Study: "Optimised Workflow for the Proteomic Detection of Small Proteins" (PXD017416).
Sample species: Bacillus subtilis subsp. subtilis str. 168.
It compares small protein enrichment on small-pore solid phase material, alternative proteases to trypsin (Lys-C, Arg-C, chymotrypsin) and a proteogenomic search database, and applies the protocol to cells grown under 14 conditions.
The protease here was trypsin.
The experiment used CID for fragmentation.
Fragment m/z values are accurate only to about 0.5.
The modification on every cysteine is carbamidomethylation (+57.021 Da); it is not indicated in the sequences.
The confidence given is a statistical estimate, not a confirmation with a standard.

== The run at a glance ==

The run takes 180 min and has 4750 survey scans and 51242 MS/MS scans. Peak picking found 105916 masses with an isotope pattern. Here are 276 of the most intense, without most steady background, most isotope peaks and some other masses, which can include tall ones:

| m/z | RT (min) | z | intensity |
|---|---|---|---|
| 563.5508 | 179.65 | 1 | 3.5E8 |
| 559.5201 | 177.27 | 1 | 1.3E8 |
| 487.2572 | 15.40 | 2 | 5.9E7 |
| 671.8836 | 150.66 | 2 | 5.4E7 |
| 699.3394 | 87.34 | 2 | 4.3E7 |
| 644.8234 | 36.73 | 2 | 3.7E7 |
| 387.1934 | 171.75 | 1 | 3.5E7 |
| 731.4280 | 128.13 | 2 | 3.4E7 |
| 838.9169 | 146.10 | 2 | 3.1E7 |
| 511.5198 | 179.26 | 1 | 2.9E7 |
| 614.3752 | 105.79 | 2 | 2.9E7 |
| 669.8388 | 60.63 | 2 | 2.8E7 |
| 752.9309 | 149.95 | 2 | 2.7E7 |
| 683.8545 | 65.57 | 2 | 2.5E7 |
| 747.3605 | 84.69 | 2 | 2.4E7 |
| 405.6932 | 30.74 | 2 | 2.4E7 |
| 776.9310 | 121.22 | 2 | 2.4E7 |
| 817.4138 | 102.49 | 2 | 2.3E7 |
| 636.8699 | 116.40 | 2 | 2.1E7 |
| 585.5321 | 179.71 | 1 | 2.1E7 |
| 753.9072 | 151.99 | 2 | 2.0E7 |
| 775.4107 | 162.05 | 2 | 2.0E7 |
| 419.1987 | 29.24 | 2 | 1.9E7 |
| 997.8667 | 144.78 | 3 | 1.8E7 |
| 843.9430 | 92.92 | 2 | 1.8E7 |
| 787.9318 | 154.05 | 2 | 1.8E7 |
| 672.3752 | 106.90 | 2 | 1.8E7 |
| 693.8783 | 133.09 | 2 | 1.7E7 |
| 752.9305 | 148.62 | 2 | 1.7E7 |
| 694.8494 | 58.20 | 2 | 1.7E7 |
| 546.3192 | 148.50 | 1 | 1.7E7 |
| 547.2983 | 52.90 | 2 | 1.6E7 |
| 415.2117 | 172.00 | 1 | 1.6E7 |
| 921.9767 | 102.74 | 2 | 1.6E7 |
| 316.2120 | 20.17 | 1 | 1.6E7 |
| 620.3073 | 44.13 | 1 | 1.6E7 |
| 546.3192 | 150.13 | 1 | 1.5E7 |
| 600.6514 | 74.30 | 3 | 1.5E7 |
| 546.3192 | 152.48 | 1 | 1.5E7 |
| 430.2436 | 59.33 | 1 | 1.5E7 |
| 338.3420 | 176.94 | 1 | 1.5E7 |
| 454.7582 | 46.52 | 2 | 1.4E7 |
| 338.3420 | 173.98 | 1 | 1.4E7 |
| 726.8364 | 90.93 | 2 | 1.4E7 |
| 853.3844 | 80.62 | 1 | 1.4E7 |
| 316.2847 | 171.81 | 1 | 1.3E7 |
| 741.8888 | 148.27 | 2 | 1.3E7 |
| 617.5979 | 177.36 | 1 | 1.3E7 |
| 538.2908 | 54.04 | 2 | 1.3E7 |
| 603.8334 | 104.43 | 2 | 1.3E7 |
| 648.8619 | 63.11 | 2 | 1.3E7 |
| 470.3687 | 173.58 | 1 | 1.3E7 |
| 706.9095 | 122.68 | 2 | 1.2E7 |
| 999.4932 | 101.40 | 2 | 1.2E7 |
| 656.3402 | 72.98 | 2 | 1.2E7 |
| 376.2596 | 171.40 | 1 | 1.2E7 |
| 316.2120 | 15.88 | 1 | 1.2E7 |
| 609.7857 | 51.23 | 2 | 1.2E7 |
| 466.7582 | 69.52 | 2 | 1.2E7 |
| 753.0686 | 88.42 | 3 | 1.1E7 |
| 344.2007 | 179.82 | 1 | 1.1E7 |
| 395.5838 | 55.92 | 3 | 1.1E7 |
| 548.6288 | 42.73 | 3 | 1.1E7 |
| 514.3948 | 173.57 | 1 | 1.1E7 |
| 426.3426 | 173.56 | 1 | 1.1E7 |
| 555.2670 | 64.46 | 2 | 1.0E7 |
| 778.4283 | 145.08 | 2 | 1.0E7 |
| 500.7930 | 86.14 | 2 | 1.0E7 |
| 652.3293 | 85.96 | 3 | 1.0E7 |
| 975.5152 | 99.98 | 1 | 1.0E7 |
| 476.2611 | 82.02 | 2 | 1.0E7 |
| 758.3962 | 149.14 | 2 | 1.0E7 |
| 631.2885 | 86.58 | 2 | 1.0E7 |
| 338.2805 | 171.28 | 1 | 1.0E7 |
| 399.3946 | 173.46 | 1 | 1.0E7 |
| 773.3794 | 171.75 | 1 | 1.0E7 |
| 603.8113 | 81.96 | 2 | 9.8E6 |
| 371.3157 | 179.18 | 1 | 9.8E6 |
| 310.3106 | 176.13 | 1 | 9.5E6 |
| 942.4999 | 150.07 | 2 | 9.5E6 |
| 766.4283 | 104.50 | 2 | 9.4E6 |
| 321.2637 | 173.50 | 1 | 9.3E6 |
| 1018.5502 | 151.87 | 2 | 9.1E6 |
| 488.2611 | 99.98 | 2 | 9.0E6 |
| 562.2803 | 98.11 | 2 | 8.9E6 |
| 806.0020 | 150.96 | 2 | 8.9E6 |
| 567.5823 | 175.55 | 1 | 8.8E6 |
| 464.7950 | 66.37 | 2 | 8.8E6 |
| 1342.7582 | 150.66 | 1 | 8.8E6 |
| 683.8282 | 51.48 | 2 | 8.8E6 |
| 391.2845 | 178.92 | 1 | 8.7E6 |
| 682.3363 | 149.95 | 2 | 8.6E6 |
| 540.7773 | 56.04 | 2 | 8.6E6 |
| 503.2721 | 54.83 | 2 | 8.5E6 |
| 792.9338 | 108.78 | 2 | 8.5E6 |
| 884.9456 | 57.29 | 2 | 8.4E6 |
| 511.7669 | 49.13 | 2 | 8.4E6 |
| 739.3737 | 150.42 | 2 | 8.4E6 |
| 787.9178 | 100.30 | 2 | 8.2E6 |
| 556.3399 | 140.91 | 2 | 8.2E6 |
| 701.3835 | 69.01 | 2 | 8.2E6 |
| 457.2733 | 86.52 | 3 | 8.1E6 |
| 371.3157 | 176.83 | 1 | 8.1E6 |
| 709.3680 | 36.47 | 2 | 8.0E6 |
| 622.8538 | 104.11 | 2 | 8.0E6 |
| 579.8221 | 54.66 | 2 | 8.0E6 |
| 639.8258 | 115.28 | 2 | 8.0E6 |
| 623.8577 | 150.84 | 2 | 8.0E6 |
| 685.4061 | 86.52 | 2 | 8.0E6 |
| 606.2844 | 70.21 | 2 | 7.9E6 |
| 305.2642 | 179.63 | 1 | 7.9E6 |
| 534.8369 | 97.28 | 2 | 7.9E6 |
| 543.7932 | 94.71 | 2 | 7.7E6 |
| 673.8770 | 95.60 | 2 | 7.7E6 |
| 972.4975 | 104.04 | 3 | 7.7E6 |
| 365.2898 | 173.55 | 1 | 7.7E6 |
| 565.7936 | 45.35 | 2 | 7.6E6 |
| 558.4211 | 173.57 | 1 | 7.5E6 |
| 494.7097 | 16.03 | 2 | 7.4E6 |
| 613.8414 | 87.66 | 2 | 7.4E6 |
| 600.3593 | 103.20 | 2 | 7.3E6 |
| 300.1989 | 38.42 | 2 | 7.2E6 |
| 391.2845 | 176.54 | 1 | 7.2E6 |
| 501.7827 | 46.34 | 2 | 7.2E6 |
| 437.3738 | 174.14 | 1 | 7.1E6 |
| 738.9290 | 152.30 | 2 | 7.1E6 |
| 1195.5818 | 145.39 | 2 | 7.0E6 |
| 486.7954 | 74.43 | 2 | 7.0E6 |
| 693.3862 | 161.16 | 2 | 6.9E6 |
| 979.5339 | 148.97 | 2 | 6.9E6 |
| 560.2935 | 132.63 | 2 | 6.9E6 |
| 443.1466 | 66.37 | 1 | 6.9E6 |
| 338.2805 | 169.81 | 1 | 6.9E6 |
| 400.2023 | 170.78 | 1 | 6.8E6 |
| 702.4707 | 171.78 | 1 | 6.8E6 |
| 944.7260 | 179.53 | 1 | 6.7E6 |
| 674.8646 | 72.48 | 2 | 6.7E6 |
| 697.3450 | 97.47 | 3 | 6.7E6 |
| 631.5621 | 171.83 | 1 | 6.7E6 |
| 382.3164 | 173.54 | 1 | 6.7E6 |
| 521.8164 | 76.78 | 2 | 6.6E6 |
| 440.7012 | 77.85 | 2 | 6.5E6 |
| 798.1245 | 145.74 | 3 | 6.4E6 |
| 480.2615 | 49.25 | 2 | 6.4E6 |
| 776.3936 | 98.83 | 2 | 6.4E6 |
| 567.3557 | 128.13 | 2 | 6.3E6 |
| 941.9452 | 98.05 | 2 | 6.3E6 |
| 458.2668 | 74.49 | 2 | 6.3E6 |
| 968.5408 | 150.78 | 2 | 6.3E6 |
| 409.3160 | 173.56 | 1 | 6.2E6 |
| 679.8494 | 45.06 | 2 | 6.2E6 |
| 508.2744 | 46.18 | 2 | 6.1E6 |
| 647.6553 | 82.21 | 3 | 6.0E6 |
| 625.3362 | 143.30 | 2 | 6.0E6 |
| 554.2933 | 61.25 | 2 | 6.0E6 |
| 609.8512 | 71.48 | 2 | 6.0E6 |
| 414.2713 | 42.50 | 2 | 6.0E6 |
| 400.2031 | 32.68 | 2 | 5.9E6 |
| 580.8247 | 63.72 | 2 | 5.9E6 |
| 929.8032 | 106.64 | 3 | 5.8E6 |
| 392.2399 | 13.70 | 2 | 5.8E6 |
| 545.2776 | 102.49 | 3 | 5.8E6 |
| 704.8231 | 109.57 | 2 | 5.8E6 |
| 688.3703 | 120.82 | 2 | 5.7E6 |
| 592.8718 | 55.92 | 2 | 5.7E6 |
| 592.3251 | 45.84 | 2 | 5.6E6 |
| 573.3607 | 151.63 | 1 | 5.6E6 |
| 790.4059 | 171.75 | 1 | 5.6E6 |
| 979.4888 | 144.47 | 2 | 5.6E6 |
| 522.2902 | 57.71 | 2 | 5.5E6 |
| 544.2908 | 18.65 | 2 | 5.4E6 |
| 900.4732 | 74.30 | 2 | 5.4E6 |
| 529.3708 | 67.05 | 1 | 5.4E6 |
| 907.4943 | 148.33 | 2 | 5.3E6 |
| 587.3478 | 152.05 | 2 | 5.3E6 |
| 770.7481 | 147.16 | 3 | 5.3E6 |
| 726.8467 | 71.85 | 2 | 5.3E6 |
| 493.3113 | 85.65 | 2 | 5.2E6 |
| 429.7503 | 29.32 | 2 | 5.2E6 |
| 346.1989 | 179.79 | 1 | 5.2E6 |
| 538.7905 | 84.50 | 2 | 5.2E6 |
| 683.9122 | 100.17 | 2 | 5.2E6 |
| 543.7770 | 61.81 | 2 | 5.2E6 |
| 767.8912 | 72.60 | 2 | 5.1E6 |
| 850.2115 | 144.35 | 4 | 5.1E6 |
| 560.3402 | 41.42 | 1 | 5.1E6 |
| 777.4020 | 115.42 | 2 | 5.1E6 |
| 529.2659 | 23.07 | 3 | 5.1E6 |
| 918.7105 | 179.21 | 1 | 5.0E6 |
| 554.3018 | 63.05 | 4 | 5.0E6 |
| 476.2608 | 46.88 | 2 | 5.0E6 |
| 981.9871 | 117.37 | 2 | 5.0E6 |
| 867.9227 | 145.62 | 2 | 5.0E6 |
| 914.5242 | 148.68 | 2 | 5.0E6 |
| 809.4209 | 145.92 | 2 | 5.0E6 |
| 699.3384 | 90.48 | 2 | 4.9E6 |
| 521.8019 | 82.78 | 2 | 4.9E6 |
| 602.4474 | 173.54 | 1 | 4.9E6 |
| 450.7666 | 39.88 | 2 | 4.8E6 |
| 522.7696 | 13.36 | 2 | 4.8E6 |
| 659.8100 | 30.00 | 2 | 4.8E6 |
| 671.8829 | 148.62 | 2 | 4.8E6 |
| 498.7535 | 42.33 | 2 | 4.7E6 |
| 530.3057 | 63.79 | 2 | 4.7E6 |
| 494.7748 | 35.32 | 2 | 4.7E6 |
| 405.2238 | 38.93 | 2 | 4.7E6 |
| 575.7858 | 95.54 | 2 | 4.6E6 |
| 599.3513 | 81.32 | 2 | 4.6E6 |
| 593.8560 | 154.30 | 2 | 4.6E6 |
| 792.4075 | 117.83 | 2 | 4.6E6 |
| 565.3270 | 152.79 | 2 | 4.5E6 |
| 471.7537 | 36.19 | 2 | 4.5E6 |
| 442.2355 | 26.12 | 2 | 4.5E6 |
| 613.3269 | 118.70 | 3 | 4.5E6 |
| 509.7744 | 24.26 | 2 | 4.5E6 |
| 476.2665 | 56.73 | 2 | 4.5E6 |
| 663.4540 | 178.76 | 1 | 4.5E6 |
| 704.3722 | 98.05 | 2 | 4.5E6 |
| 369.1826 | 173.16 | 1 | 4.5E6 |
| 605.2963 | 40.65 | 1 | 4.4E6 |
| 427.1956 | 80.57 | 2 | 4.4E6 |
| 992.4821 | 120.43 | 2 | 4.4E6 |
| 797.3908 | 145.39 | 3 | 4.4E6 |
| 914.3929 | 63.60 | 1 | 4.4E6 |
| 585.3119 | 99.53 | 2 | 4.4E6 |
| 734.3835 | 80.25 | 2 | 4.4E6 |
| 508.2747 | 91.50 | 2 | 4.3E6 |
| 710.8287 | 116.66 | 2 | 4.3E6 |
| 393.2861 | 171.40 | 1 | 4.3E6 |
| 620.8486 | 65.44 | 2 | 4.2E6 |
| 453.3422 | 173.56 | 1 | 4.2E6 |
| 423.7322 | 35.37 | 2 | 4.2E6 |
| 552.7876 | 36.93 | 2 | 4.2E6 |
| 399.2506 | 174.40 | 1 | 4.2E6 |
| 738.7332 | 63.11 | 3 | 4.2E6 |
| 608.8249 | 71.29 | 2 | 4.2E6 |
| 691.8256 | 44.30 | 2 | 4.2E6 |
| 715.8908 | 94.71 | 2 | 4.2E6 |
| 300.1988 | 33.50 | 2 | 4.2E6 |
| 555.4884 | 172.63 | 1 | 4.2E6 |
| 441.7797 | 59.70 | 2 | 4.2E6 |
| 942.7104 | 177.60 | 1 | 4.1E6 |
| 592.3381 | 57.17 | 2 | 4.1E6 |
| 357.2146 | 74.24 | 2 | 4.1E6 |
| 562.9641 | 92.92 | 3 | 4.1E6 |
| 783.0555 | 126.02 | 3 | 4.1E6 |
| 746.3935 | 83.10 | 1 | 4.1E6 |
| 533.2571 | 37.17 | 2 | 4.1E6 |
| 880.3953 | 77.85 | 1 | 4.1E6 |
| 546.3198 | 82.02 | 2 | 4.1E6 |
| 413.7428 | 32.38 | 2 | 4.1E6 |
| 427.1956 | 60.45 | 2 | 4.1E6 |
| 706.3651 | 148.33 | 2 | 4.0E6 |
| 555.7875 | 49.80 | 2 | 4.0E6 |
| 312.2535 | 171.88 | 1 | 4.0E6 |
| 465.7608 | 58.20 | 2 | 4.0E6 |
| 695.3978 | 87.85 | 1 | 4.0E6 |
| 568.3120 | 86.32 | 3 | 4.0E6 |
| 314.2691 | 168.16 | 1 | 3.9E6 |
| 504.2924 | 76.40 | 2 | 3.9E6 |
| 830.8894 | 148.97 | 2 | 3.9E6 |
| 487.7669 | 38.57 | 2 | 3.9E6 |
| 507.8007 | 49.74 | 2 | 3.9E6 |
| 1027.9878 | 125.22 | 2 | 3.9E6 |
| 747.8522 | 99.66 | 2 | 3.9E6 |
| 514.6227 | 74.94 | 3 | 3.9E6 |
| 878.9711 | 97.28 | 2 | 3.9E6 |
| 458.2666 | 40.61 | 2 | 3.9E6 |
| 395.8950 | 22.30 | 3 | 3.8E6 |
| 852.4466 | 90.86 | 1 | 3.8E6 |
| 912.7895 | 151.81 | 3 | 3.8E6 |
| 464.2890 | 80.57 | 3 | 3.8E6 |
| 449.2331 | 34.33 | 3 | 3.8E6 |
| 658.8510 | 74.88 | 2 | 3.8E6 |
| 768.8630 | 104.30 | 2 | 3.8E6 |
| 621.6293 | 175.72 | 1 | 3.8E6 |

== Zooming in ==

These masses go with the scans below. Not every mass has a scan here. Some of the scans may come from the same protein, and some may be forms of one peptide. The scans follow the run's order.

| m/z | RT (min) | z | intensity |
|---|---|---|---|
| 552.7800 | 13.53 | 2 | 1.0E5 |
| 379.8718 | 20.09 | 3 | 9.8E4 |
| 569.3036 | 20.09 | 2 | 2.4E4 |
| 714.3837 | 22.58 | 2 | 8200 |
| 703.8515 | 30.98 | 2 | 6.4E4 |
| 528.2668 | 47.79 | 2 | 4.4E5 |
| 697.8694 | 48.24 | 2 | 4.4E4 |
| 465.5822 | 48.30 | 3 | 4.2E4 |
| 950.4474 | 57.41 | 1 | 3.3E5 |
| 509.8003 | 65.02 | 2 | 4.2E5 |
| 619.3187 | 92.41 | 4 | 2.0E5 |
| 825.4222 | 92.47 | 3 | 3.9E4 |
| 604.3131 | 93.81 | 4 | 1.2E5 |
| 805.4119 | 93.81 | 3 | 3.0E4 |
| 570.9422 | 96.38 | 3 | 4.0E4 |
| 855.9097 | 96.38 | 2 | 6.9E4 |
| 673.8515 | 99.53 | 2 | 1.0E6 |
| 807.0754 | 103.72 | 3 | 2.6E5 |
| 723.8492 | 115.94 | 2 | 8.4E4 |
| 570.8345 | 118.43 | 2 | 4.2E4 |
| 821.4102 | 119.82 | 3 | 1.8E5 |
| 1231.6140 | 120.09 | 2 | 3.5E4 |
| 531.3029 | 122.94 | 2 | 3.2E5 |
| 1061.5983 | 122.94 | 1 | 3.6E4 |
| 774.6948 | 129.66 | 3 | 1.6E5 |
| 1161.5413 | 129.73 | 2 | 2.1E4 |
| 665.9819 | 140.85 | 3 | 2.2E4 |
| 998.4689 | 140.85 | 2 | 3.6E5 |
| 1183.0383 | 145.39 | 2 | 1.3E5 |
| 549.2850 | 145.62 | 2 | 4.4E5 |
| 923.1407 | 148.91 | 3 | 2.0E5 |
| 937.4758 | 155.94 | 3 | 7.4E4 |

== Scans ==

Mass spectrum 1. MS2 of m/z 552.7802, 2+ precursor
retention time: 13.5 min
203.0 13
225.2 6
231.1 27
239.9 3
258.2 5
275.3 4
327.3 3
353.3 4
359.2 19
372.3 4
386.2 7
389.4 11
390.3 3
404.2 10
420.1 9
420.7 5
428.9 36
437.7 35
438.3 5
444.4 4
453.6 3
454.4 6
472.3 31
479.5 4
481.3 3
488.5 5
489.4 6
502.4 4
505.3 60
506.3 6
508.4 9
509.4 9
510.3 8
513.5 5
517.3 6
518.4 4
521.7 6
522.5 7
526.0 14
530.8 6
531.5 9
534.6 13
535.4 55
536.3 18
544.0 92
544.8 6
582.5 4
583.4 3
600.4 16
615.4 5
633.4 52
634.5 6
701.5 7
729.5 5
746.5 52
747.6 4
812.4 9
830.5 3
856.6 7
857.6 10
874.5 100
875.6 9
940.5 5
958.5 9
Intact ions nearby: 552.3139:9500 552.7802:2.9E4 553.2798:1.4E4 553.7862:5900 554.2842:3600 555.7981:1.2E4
Best hit: TEQLQTEQK - 99%
Fragment assignments:
ion	m/z
a(2)	203.0
b(2)	231.1
y(2)-NH3	258.2
y(2)	275.3
b(3)	359.2
y(3)-H2O	386.2
y(3)	404.2
y(7)-H2O++	428.9
y(7)++	437.7
b(4)	472.3
y(8)++	502.4
y(4)	505.3
y(4) isotope	506.3
prec-H2O++	544.0
b(5)	600.4
y(5)-H2O	615.4
y(5)	633.4
y(5) isotope	634.5
b(6)	701.5
y(6)	746.5
y(6) isotope	747.6
b(7)-H2O	812.4
b(7)	830.5
y(7)-NH3	857.6
y(7)	874.5
y(7) isotope	875.6
b(8)-H2O	940.5
b(8)	958.5

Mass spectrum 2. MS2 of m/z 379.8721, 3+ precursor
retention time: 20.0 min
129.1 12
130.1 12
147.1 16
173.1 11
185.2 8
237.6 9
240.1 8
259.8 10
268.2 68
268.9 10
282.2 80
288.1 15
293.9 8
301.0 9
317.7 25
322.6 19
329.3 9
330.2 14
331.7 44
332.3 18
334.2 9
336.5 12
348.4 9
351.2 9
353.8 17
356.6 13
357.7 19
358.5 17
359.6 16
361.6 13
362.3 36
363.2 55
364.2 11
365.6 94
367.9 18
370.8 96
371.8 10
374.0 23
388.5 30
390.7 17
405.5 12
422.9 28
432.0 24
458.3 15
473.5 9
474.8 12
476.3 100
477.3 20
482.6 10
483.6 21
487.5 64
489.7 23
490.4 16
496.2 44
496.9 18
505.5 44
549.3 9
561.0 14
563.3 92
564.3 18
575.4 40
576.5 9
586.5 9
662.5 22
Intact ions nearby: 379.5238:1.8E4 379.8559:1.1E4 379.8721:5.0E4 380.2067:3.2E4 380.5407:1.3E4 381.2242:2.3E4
Best hit: [Carbamyl]-ERPHVLSEK - 85%; none of these - 15%
Fragment assignments:
ion	m/z
y(1)-H2O	129.1
y(1)-NH3	130.1
y(1)	147.1
b(1)	173.1
b(4)++	282.2
b(2)	329.3
b(5)++	331.7
y(3)	363.2
y(3) isotope	364.2
b(6)++	388.5
y(7)++	405.5
b(7)++	432.0
y(4)	476.3
y(4) isotope	477.3
y(8)++	483.6
b(8)++	496.2
b(4)	563.3
b(4) isotope	564.3
y(5)	575.4
y(5) isotope	576.5

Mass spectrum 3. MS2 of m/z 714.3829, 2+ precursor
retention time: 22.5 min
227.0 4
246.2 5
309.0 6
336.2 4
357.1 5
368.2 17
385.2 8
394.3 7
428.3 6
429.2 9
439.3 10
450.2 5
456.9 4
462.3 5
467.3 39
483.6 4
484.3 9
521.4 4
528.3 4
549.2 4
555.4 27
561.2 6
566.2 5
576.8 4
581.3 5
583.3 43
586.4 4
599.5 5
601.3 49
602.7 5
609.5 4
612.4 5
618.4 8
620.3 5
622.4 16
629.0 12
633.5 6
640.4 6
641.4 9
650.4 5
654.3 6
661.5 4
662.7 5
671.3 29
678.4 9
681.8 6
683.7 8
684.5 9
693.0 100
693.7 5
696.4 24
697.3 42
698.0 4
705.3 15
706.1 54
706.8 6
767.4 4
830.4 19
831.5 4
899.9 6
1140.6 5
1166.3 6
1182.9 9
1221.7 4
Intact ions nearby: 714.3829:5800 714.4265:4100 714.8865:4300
Best hit: K[Carbamyl]ANQLPDRSEVK - 85%; none of these - 15%
Fragment assignments:
ion	m/z
y(2)	246.2
y(4)	462.3
b(4)-H2O	467.3
b(5)-NH3	581.3
y(5)-NH3	601.3
y(5)	618.4
y(11)++	629.0
b(11)++	641.4
b(6)-NH3	678.4
prec-H2O++	705.3
y(7)	830.4
y(7) isotope	831.5

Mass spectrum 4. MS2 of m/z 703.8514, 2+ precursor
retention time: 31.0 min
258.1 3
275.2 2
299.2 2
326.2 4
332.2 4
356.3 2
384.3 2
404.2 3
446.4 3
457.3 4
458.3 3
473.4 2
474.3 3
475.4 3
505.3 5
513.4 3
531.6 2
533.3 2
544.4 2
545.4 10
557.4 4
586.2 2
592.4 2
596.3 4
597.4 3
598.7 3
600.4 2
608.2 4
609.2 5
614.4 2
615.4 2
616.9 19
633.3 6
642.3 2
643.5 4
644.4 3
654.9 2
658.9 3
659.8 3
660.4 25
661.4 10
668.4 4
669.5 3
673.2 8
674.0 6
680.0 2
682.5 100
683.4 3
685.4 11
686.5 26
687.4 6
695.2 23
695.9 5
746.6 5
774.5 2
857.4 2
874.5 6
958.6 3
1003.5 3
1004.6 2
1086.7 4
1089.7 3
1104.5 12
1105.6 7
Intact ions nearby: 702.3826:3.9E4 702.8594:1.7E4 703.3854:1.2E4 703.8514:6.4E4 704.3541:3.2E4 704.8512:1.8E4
Against scan 1, this peptide measures about 302.14 Da heavier. Recurring here: scan 1's y(7). Shifted by that mass: scan 1's b(2) to 533.3 (b(4) here), b(4) to 774.5 (b(6) here).
Best hit: [Carbamyl]-MKTEQLQTEQK - 85%; none of these - 15%
Fragment assignments:
ion	m/z
b(4)	533.3
y(10)++	616.9
prec-H2O++	695.2
b(6)	774.5
y(7)-NH3	857.4
y(7)	874.5
y(9)-H2O	1086.7
y(9)	1104.5
y(9) isotope	1105.6

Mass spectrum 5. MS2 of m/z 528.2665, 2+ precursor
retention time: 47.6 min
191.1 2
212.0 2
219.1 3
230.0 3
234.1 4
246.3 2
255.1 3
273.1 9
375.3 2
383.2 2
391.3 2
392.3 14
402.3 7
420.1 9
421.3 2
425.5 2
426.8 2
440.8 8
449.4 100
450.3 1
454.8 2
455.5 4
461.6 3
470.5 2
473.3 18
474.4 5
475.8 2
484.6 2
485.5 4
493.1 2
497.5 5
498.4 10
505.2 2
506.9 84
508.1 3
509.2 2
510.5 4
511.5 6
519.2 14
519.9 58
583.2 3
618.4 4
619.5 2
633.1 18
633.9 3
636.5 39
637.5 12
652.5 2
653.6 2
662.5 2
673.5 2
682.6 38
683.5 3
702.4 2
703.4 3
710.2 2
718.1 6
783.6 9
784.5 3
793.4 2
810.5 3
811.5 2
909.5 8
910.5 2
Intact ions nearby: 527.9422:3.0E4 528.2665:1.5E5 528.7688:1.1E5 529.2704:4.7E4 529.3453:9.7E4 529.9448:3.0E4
Best hit: [Carbamyl]-DNFYARVK - 85%; none of these - 15%
Fragment assignments:
ion	m/z
b(2)-H2O	255.1
b(2)	273.1
a(3) or y(6)++	392.3
y(3)	402.3
b(3)	420.1
b(3) isotope	421.3
y(7)++	449.4
y(4)	473.3
y(4) isotope	474.4
prec-H2O++	519.2
b(4)	583.2
y(5)-H2O	618.4
y(5)-H2O isotope	619.5
y(5)	636.5
y(5) isotope	637.5
y(6)	783.6
y(6) isotope	784.5
b(6)	810.5
b(6) isotope	811.5
b(7)	909.5
b(7) isotope	910.5

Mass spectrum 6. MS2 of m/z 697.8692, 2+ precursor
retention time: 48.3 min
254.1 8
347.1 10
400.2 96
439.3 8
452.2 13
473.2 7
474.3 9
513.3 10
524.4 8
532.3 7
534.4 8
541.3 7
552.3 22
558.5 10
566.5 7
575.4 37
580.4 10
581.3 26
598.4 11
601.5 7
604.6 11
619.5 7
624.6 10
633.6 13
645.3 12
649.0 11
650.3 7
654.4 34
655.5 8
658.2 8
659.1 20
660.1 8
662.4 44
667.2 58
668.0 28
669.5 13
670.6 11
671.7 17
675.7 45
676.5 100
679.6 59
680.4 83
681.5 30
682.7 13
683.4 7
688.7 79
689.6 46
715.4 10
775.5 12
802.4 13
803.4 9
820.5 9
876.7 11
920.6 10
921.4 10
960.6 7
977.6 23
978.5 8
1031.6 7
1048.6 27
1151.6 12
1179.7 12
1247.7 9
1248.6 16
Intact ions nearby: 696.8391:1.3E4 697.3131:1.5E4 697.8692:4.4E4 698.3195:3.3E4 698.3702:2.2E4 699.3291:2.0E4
Best hit: NTMATTLSGTVK[Carbamyl]K - 85%; none of these - 15%
Fragment assignments:
ion	m/z
b(3)	347.1
b(4)-H2O	400.2
y(5)	575.4
y(6)-NH3	645.3
y(6)	662.4
prec-H2O++	688.7
b(7)-H2O	715.4
y(7)	775.5
b(8)-H2O	802.4
b(8)	820.5
y(9)	977.6
y(10)-NH3	1031.6
y(10)	1048.6
y(11)	1179.7
b(12)	1248.6

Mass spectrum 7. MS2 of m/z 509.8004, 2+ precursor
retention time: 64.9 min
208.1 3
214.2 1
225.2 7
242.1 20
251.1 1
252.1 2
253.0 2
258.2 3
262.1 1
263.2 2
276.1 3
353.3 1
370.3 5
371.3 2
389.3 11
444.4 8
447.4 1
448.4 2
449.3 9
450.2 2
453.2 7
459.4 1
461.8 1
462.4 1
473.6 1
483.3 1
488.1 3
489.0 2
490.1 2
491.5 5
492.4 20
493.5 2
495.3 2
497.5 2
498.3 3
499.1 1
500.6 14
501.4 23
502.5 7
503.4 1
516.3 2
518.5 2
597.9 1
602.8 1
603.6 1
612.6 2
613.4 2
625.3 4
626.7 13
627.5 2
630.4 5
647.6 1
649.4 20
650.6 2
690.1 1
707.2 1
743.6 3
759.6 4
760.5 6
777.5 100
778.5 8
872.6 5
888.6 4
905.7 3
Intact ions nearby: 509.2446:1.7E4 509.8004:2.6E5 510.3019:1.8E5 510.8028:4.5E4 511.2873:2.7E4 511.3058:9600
Best hit: LQQFILEK - 99%
Fragment assignments:
ion	m/z
b(2)-NH3	225.2
b(2)	242.1
y(2)-H2O	258.2
y(2)	276.1
b(3)	370.3
y(3)	389.3
y(7)-H2O++	444.4
prec-H2O++	500.6
b(5)	630.4
y(5)	649.4
y(5) isotope	650.6
b(6)	743.6
y(6)-NH3	760.5
y(6)	777.5
y(6) isotope	778.5
b(7)	872.6
y(7)-NH3	888.6
y(7)	905.7

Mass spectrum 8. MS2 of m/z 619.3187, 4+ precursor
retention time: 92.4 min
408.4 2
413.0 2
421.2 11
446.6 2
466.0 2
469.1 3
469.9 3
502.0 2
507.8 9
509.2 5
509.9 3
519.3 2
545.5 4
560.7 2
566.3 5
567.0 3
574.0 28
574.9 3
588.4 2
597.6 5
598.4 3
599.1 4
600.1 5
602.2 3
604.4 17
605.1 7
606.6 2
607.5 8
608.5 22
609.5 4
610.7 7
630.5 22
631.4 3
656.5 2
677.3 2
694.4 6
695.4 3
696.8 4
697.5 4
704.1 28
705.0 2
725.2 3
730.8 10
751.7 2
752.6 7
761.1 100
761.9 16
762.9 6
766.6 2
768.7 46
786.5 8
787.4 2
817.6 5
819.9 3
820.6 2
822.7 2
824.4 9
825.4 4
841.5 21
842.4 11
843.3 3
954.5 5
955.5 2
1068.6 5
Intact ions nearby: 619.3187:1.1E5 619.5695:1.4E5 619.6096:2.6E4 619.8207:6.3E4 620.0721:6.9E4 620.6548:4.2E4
Best hit: [Carbamyl]-QITHGNFINFLESENREVRK - 85%; none of these - 15%
Fragment assignments:
ion	m/z
b(7)++	421.2
y(12)+++	507.8
y(9)++	574.0
b(10)++	608.5
y(10)++	630.5
b(6)	694.4
b(6) isotope	695.4
y(11)++	704.1
y(18)+++	730.8
y(12)++	761.1
y(19)+++	768.7
b(7)-NH3	824.4
b(7)-NH3 isotope	825.4
b(7)	841.5
b(7) isotope	842.4
b(8)	954.5
b(8) isotope	955.5
b(9)	1068.6

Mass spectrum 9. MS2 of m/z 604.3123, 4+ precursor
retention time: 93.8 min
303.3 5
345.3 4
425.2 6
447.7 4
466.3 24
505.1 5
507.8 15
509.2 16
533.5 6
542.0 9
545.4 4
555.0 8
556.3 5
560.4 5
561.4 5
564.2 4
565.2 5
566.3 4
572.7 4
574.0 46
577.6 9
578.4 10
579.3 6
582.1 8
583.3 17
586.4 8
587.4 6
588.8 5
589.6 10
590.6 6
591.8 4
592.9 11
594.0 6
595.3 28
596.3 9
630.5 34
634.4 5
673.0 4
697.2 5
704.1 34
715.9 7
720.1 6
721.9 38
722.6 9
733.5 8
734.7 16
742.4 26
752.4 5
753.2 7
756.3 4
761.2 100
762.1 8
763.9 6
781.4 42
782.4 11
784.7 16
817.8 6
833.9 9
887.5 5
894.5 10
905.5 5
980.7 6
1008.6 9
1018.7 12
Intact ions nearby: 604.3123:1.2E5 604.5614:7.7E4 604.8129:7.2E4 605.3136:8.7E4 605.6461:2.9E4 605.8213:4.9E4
Relative to scan 8, this peptide measures about 60.03 Da lighter. Shared peaks include that scan's y(9)++, y(10)++, y(11)++, y(12)++ and y(12)+++. Moved by the same mass, divided by the ion's charge: scan 8's b(6) to 634.4, b(7) to 781.4, b(8) to 894.5, b(9) to 1008.6, b(10)++ to 578.4.
Best hit: [Gln->pyro-Glu]-QITHGNFINFLESENREVRK - 99%
Fragment assignments:
ion	m/z
y(2)	303.3
y(12)+++	507.8
y(8)++	509.2
y(9)++	574.0
b(10)++	578.4
y(10)++	630.5
b(6)	634.4
y(11)++	704.1
y(12)++	761.2
b(7)	781.4
b(7) isotope	782.4
b(8)	894.5
b(9)	1008.6

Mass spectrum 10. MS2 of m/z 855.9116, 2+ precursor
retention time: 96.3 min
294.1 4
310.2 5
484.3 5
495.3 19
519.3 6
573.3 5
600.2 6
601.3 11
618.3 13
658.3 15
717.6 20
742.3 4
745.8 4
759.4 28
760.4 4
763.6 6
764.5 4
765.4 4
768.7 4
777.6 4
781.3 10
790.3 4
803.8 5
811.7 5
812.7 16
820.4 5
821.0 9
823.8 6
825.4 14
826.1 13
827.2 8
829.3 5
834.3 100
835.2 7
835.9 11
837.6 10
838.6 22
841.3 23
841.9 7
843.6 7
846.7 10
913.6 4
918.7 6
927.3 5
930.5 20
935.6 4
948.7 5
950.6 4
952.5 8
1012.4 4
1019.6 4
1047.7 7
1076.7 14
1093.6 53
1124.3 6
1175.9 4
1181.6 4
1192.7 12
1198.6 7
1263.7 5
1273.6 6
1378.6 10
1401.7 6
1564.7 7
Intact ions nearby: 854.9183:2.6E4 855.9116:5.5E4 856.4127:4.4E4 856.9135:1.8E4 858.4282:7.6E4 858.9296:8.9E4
Best hit: NAFDAVYK[Carbamyl]TYGQYK - 90%
Fragment assignments:
ion	m/z
y(2)	310.2
y(4)	495.3
b(5)	519.3
b(6)-H2O	600.2
b(6)-NH3	601.3
b(6)	618.3
y(5)	658.3
y(6)	759.4
y(6) isotope	760.4
y(12)++	763.6
b(7)	781.3
prec-H2O++	846.7
y(7)	930.5
b(8)-NH3	935.6
b(8)	952.5
y(8)	1093.6
y(9)	1192.7
b(10)-H2O	1198.6
y(10)	1263.7
b(11)	1273.6
y(11)	1378.6
b(12)	1401.7
b(13)	1564.7

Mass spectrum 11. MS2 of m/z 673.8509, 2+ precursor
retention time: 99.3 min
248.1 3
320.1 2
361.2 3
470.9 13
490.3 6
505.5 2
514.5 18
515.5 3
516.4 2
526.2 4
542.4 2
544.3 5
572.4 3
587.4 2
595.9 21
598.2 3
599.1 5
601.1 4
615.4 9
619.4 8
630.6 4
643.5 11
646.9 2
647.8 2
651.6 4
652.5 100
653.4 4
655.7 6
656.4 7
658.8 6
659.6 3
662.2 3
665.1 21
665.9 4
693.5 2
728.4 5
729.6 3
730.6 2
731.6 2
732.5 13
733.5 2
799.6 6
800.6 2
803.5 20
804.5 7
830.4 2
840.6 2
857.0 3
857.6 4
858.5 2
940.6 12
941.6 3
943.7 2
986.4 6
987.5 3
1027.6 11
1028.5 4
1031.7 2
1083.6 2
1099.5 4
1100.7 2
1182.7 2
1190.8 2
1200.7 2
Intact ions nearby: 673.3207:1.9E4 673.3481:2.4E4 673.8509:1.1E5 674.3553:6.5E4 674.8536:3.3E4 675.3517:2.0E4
Best hit: [Carbamyl]-LYSHAIEEITK - 90%
Fragment assignments:
ion	m/z
y(2)	248.1
b(2)	320.1
y(3)	361.2
y(8)++	470.9
y(4)	490.3
y(9)++	514.5
b(4)-H2O	526.2
b(4)	544.3
y(10)++	595.9
b(5)	615.4
y(5)	619.4
prec-H2O++	665.1
b(6)	728.4
b(6) isotope	729.6
y(6)	732.5
y(6) isotope	733.5
y(7)	803.5
y(7) isotope	804.5
y(8)	940.6
y(8) isotope	941.6
b(8)	986.4
b(8) isotope	987.5
y(9)	1027.6
y(9) isotope	1028.5
b(9)	1099.5
b(9) isotope	1100.7

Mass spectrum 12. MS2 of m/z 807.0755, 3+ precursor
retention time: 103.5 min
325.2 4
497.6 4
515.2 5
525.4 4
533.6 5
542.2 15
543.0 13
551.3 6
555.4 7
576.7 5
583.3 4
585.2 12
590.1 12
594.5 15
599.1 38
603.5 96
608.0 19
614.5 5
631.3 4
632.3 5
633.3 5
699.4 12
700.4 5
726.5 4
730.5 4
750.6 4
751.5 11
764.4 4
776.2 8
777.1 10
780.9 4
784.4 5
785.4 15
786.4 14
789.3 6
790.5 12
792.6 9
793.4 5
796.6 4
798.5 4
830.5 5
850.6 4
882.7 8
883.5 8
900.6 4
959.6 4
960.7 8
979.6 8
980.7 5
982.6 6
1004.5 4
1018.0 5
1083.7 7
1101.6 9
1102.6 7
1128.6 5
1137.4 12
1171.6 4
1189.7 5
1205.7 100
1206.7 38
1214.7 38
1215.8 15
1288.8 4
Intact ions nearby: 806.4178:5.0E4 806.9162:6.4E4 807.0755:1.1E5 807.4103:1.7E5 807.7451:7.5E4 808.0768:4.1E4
Best hit: SAREAALSNNSIPEEVYDNLVK - 90%
Fragment assignments:
ion	m/z
b(5)	515.2
b(11)-H2O++	542.2
b(11)++	551.3
b(12)-H2O++	599.1
y(10)++	603.5
b(12)++	608.0
b(7)	699.4
b(7) isotope	700.4
y(6)	751.5
b(15)++	785.4
y(7)	850.6
b(9)-NH3	883.5
b(9)	900.6
y(8)	979.6
y(8) isotope	980.7
b(11)	1101.6
b(11) isotope	1102.6
b(21)++	1137.4
y(10)	1205.7
y(10) isotope	1206.7
b(12)	1214.7
b(12) isotope	1215.8

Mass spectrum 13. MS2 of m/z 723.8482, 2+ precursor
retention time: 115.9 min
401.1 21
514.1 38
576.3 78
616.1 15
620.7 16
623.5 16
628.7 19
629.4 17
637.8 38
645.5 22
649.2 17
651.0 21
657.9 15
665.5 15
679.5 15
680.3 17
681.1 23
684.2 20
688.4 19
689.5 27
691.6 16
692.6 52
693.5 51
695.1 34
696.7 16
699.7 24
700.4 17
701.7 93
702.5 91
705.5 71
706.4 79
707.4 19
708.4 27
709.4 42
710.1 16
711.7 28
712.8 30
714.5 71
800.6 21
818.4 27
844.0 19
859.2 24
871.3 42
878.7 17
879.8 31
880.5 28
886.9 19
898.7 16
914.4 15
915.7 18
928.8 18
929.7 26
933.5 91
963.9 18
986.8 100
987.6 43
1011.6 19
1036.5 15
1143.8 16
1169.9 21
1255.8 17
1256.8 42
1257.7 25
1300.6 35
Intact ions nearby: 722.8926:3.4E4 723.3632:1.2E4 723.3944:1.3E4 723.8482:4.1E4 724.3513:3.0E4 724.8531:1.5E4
Best hit: [Carbamyl]-ENNIDEIGQLMK - 90%
Fragment assignments:
ion	m/z
b(3)	401.1
b(4)	514.1
y(5)	576.3
b(5)	629.4
y(11)++	637.8
y(6)	689.5
prec-H2O++	714.5
y(7)	818.4
b(7)	871.3
y(8)	933.5
b(11)	1300.6

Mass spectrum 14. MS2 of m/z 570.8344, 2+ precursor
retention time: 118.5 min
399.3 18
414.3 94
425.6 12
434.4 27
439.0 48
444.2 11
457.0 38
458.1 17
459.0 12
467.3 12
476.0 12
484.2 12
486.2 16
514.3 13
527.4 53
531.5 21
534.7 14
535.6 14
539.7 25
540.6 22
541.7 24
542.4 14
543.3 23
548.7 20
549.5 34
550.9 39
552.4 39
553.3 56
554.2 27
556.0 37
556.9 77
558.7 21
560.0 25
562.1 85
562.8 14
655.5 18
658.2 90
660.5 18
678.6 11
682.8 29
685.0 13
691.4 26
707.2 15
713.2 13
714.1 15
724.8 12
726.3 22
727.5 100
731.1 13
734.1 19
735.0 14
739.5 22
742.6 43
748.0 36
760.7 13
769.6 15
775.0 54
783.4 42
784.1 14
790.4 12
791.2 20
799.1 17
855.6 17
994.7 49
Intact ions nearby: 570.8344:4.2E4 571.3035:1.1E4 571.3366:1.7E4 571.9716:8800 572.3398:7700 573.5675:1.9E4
Best hit: [Carbamyl]-ELLSQLPAVK - 85%; none of these - 15%
Fragment assignments:
ion	m/z
b(3)	399.3
y(4)	414.3
b(4)	486.2
y(5)	527.4
prec-H2O++	562.1
y(6)	655.5
b(6)	727.5
y(7)	742.6
y(8)	855.6
b(9)	994.7

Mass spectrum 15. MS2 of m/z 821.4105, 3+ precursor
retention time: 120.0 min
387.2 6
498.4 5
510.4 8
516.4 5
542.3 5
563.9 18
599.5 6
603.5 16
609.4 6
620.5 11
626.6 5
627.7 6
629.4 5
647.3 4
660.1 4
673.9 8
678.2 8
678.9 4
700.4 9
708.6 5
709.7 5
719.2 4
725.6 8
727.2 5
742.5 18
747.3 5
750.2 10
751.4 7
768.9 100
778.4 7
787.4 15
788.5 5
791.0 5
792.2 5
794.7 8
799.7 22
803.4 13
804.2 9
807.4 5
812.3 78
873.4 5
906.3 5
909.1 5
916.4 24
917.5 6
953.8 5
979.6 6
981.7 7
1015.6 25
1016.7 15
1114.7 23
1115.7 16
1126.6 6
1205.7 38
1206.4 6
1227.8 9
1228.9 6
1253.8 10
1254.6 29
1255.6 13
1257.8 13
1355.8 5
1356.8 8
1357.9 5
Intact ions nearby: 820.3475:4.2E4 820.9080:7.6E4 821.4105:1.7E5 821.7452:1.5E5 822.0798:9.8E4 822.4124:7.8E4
Best hit: [Carbamyl]-SAREAALSNNSIPEEVYDNLVK - 30%; none of these - 70%
Fragment assignments:
ion	m/z
b(11)-H2O++	563.9
y(10)++	603.5
b(12)-H2O++	620.5
y(11)++	660.1
b(13)++	678.2
b(7) or b(14)++	742.5
b(8)-NH3	812.3
b(11)-H2O	1126.6
y(10)	1205.7
b(12)	1257.8

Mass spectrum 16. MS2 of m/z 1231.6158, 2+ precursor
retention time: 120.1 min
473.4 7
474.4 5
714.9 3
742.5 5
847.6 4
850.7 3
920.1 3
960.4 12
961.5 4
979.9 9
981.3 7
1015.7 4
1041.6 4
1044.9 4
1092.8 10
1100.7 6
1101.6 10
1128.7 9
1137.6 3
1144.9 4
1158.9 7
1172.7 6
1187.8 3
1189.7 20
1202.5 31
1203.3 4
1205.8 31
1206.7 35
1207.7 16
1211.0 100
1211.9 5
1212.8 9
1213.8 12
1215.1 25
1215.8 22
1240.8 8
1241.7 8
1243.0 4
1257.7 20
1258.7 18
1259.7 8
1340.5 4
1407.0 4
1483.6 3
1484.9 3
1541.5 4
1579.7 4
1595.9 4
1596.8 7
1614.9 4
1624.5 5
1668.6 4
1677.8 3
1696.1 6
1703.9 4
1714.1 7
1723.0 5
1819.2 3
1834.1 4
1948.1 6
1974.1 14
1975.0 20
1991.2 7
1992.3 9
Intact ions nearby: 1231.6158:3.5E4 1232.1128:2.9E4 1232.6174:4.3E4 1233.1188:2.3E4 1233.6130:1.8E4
Best hit: [Carbamyl]-SAREAALSNNSIPEEVYDNLVK - 35%; none of these - 65%
Fragment assignments:
ion	m/z
y(4)	473.4
b(7)	742.5
y(7)	850.7
y(18)-H2O++ or y(8)	979.9
y(10)-H2O	1187.8
y(10)	1205.8
b(12)-NH3	1240.8
b(12)	1257.7
b(12) isotope	1258.7
b(15)-NH3	1595.9
y(15)-NH3	1703.9
y(16)	1834.1

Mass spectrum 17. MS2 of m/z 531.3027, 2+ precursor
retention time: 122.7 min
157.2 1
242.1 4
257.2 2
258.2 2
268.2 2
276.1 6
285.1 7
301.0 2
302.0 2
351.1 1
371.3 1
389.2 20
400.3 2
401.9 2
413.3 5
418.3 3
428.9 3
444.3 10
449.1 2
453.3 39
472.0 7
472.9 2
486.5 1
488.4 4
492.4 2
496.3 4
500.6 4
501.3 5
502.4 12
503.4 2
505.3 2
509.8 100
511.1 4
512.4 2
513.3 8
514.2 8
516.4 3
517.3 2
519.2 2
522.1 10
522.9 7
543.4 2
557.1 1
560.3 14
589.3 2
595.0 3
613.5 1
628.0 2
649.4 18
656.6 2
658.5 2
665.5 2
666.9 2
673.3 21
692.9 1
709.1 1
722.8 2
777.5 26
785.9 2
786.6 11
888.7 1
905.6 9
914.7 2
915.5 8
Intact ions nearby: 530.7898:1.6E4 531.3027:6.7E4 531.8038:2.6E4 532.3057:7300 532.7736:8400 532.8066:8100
Relative to scan 7, this peptide measures about 43.00 Da heavier. Recurring here: scan 7's y(2), y(3), y(5), y(6) and y(7). Moved by the same mass: that scan's b(2) to 285.1, b(3) to 413.3, b(5) to 673.3, b(6) to 786.6, b(7) to 915.5.
Best hit: [Carbamyl]-LQQFILEK - 90%
Fragment assignments:
ion	m/z
a(2)	257.2
y(2)	276.1
b(2)	285.1
y(3)	389.2
b(3)	413.3
y(7)-H2O++	444.3
y(7)++	453.3
y(4)	502.4
y(4) isotope	503.4
b(4)	560.3
y(5)	649.4
b(5)	673.3
y(6)	777.5
b(6)	786.6
y(7)	905.6
b(7)	915.5

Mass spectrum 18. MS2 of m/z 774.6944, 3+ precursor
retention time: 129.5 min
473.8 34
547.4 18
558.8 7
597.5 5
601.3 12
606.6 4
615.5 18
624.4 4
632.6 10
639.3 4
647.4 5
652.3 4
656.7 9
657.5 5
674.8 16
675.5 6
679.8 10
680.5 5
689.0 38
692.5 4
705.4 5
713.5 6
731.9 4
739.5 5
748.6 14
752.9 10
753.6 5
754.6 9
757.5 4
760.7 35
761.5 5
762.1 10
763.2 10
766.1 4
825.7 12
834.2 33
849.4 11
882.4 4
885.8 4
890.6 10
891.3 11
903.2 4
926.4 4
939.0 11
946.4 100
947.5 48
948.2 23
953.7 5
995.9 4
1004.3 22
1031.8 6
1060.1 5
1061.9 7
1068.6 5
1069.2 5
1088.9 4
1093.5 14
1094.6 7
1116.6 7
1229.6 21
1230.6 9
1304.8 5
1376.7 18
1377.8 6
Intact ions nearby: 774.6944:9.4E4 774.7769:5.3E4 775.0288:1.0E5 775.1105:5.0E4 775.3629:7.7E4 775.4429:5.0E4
Best hit: AEDTWRLEDIFPSDEAWNK - 99%
Fragment assignments:
ion	m/z
y(8)++	473.8
y(9)++	547.4
b(9)++	558.8
b(10)++	615.5
y(5)	647.4
y(11)-H2O++	652.3
b(11)-H2O++	679.8
b(11)++	689.0
y(7)	849.4
y(8)	946.4
y(8) isotope	947.5
y(15)++	953.7
y(16)++	1004.3
y(9)	1093.5
y(9) isotope	1094.6
b(9)	1116.6
b(10)	1229.6
b(10) isotope	1230.6
b(11)	1376.7
b(11) isotope	1377.8

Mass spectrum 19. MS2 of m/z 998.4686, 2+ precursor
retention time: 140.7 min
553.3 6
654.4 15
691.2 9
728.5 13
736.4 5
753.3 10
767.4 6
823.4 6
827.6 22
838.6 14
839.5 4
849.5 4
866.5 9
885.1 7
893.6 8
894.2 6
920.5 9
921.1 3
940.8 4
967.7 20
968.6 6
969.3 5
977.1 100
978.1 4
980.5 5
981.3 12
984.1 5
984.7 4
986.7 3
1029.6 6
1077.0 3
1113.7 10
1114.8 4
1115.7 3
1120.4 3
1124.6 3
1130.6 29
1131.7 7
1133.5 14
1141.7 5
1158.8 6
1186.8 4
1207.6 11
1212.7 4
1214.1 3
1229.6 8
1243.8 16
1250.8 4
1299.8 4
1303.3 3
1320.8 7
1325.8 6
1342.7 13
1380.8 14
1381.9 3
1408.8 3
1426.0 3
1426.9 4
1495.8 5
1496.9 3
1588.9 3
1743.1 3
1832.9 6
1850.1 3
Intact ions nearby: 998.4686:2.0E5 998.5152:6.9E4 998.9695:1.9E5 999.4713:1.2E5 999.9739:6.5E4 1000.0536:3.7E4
Best hit: [Carbamyl]-LADSADHLYEALTYQDK - 85%; none of these - 15%
Fragment assignments:
ion	m/z
y(4)	553.3
y(5)	654.4
y(11)++	691.2
b(7)-NH3	736.4
b(7)	753.3
y(6)	767.4
y(14)++	827.6
y(7)	838.6
y(7) isotope	839.5
b(8)	866.5
y(15)++	885.1
y(16)++	920.5
y(8)	967.7
y(8) isotope	968.6
b(9)	1029.6
y(9)	1130.6
y(9) isotope	1131.7
b(11)	1229.6
y(10)	1243.8
b(12)	1342.7
y(11)	1380.8
y(11) isotope	1381.9
y(12)	1495.8
y(12) isotope	1496.9
b(14)-H2O	1588.9
b(16)-NH3	1832.9

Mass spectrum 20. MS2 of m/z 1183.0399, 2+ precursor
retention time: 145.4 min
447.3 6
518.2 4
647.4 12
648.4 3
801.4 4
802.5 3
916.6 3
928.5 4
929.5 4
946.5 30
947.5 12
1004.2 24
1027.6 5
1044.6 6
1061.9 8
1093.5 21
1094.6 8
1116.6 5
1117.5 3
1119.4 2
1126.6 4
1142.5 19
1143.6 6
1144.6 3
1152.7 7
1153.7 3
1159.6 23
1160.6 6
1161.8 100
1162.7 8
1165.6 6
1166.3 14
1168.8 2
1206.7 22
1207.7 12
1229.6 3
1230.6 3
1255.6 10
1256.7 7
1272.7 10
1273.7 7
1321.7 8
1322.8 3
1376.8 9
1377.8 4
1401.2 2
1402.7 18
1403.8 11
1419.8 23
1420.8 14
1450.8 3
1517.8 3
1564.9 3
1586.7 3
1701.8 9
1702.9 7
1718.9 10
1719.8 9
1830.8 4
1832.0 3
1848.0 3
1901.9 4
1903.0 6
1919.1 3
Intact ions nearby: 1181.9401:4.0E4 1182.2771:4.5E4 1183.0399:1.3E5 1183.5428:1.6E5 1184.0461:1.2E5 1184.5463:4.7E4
Against scan 18, this peptide measures about 43.00 Da heavier. Shared peaks include scan 18's y(5), y(8), y(9) and y(16)++. Moved by the same mass: scan 18's b(9) to 1159.6, b(10) to 1272.7, b(11) to 1419.8.
Best hit: [Carbamyl]-AEDTWRLEDIFPSDEAWNK - 85%; none of these - 15%
Fragment assignments:
ion	m/z
y(3)	447.3
y(4)	518.2
y(5)	647.4
y(5) isotope	648.4
y(8)-H2O	928.5
y(8)	946.5
y(8) isotope	947.5
y(16)++	1004.2
b(8)-NH3	1027.6
b(8)	1044.6
y(17)++	1061.9
y(9)	1093.5
y(9) isotope	1094.6
b(9)-NH3	1142.5
b(9)-NH3 isotope	1143.6
b(9)	1159.6
b(9) isotope	1160.6
y(10)	1206.7
y(10) isotope	1207.7
b(10)-NH3	1255.6
b(10)-NH3 isotope	1256.7
b(10)	1272.7
b(10) isotope	1273.7
y(11)	1321.7
y(11) isotope	1322.8
b(11)-NH3	1402.7
b(11)-NH3 isotope	1403.8
b(11)	1419.8
b(11) isotope	1420.8
y(12)	1450.8
b(13)-NH3	1586.7
b(14)-NH3	1701.8
b(14)	1718.9
b(14) isotope	1719.8
b(15)-NH3	1830.8
b(15)	1848.0
b(16)-NH3	1901.9

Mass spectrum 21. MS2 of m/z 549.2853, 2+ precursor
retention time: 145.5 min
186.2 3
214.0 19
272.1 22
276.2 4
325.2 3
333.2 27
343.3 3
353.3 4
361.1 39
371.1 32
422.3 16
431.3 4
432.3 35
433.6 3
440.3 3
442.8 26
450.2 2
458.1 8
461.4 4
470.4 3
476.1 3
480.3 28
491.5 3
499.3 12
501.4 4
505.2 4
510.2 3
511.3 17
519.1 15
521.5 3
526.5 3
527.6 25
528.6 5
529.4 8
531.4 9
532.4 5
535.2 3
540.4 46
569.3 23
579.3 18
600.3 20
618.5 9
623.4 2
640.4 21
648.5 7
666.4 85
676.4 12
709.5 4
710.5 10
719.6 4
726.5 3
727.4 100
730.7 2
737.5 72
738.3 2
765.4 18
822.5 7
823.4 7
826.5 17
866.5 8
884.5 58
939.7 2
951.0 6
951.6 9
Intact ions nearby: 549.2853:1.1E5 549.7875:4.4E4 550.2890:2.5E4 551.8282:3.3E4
Best hit: [Carbamyl]-GIFASVFGEK - 90%
Fragment assignments:
ion	m/z
a(2)	186.2
b(2)	214.0
y(2)	276.2
y(3) or a(3)	333.2
b(3)-H2O	343.3
b(3)	361.1
b(4)	432.3
y(8)++	442.8
y(4)	480.3
y(9)++	499.3
b(5)-H2O	501.4
prec-H2O++	540.4
y(5)	579.3
b(6)-H2O	600.3
b(6)	618.5
y(6)	666.4
y(7)	737.5
b(7)	765.4
b(8)	822.5
y(8)-H2O	866.5
y(8)	884.5
b(9)	951.6

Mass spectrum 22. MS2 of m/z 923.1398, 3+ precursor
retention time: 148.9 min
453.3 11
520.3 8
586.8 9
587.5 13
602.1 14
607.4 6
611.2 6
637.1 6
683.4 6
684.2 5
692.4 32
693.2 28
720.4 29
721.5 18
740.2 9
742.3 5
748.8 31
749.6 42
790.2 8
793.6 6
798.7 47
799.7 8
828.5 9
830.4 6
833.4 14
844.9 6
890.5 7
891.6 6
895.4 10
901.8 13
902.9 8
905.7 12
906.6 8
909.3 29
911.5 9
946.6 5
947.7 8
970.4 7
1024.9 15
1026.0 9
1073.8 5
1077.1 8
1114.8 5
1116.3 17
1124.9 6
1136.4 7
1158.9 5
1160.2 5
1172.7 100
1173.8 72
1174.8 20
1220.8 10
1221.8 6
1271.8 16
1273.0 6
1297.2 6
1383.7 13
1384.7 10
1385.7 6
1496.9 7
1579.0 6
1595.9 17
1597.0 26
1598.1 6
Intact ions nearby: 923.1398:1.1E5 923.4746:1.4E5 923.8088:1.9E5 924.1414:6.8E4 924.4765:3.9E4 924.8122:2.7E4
Best hit: AGNLYTQAASATAYLVPEILSIEEDK - 90%
Fragment assignments:
ion	m/z
y(4)	520.3
y(10)++	586.8
b(13)-H2O++	602.1
b(13)++	611.2
b(14)-H2O++	683.4
b(14)++	692.4
y(6)	720.4
b(15)-H2O++	740.2
b(15)++	748.8
b(16)++	798.7
y(7)	833.4
b(9)	890.5
b(18)++	911.5
y(8)	946.6
b(20)++	1024.9
y(10)	1172.7
y(10) isotope	1173.8
b(13)	1220.8
b(13) isotope	1221.8
y(11)	1271.8
b(14)	1383.7
b(15)	1496.9
b(16)	1595.9

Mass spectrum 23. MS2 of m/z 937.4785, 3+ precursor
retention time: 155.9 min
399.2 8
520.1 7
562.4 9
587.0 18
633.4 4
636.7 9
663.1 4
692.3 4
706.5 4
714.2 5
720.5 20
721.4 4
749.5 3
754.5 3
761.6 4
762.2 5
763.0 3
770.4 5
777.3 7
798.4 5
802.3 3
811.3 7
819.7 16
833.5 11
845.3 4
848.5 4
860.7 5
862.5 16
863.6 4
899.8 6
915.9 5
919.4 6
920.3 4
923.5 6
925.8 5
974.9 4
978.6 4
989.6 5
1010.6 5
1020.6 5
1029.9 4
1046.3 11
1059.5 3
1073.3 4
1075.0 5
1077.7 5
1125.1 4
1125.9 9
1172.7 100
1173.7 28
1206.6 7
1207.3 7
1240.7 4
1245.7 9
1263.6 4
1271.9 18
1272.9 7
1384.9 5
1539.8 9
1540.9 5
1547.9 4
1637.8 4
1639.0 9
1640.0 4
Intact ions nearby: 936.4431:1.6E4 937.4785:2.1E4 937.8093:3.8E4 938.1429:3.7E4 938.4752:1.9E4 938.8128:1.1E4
Against scan 22, this peptide measures about 43.02 Da heavier. Shared peaks include scan 22's y(6), y(7), y(10), y(10)++ and y(11). Shifted by that mass, divided by the ion's charge: scan 22's b(13) to 1263.6, b(15) to 1539.8, b(15)++ to 770.4, b(16) to 1639.0, b(20)++ to 1046.3.
Best hit: [Carbamyl]-AGNLYTQAASATAYLVPEILSIEEDK - 80%; none of these - 20%
Fragment assignments:
ion	m/z
b(4)	399.2
b(5)	562.4
y(10)++	587.0
y(5)	633.4
y(11)++	636.7
y(6)	720.5
y(6) isotope	721.4
b(15)-H2O++	761.6
b(15)++	770.4
b(16)++	819.7
y(7)	833.5
y(15)++	860.7
b(8)	862.5
b(8) isotope	863.6
b(19)++	989.6
y(19)++	1010.6
b(10)	1020.6
b(20)++	1046.3
y(21)++	1125.1
y(10)	1172.7
y(10) isotope	1173.7
y(22)++	1206.6
b(13)-H2O	1245.7
b(13)	1263.6
y(11)	1271.9
y(11) isotope	1272.9
y(12)	1384.9
b(15)	1539.8
b(15) isotope	1540.9
y(13)	1547.9
b(16)	1639.0
b(16) isotope	1640.0

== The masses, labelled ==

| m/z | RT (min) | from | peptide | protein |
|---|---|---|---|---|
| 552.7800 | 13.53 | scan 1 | TEQLQTEQK | rbsC |
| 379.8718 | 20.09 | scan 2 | [Carbamyl]-ERPHVLSEK | pepF |
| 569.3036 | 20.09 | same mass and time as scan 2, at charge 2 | [Carbamyl]-ERPHVLSEK | pepF |
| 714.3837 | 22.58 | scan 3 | K[Carbamyl]ANQLPDRSEVK | pepF |
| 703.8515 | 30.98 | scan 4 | [Carbamyl]-MKTEQLQTEQK | rbsC |
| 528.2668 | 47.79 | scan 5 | [Carbamyl]-DNFYARVK | pepF |
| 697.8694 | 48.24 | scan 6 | NTMATTLSGTVK[Carbamyl]K | pepF |
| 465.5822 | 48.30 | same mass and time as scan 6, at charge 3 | NTMATTLSGTVK[Carbamyl]K | pepF |
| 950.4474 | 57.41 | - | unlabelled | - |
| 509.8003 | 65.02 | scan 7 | LQQFILEK | pepF |
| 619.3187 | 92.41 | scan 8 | [Carbamyl]-QITHGNFINFLESENREVRK | pepF |
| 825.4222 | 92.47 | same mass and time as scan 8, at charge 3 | [Carbamyl]-QITHGNFINFLESENREVRK | pepF |
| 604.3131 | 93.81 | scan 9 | [Gln->pyro-Glu]-QITHGNFINFLESENREVRK | pepF |
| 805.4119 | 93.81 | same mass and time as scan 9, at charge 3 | [Gln->pyro-Glu]-QITHGNFINFLESENREVRK | pepF |
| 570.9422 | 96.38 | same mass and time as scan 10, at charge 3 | NAFDAVYK[Carbamyl]TYGQYK | pepF |
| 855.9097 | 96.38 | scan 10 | NAFDAVYK[Carbamyl]TYGQYK | pepF |
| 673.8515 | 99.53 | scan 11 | [Carbamyl]-LYSHAIEEITK | pepF |
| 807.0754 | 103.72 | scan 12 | SAREAALSNNSIPEEVYDNLVK | pepF |
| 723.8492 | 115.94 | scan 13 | [Carbamyl]-ENNIDEIGQLMK | galK |
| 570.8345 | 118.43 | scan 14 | [Carbamyl]-ELLSQLPAVK | rsiX |
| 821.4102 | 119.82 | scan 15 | [Carbamyl]-SAREAALSNNSIPEEVYDNLVK (only a guess) | pepF, if the peptide is right |
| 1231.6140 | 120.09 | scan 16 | [Carbamyl]-SAREAALSNNSIPEEVYDNLVK (only a guess) | pepF, if the peptide is right |
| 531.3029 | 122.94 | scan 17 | [Carbamyl]-LQQFILEK | pepF |
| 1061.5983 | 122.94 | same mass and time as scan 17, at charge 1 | [Carbamyl]-LQQFILEK | pepF |
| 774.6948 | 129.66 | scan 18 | AEDTWRLEDIFPSDEAWNK | pepF |
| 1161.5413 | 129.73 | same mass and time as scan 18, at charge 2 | AEDTWRLEDIFPSDEAWNK | pepF |
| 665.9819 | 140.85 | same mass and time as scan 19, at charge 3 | [Carbamyl]-LADSADHLYEALTYQDK | pepF |
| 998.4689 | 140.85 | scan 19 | [Carbamyl]-LADSADHLYEALTYQDK | pepF |
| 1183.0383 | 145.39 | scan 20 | [Carbamyl]-AEDTWRLEDIFPSDEAWNK | pepF |
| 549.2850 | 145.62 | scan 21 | [Carbamyl]-GIFASVFGEK | galK |
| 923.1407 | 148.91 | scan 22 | AGNLYTQAASATAYLVPEILSIEEDK | pepF |
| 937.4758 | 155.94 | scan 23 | [Carbamyl]-AGNLYTQAASATAYLVPEILSIEEDK (uncertain) | pepF, if the peptide is right |

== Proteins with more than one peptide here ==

- Scans 1 and 4: 2 peptides of Ribose import permease protein RbsC (rbsC, P36948). These scans cover residues 1-11 of its 322 residues.
- Scans 2, 3, 5, 6, 7, 8, 9, 10, 11, 12, 17, 18, 19, 20 and 22: 12 peptides of Oligopeptidase PepF (pepF, O31605). These scans cover residues 67-97, 116-132, 164-197, 202-221, 262-316 and 320-341 of its 670 residues. Scans 15, 16 and 23 may belong here too.
- Scans 13 and 21: 2 peptides of Galactokinase (galK, P39574). These scans cover residues 7-16 and 290-301 of its 390 residues.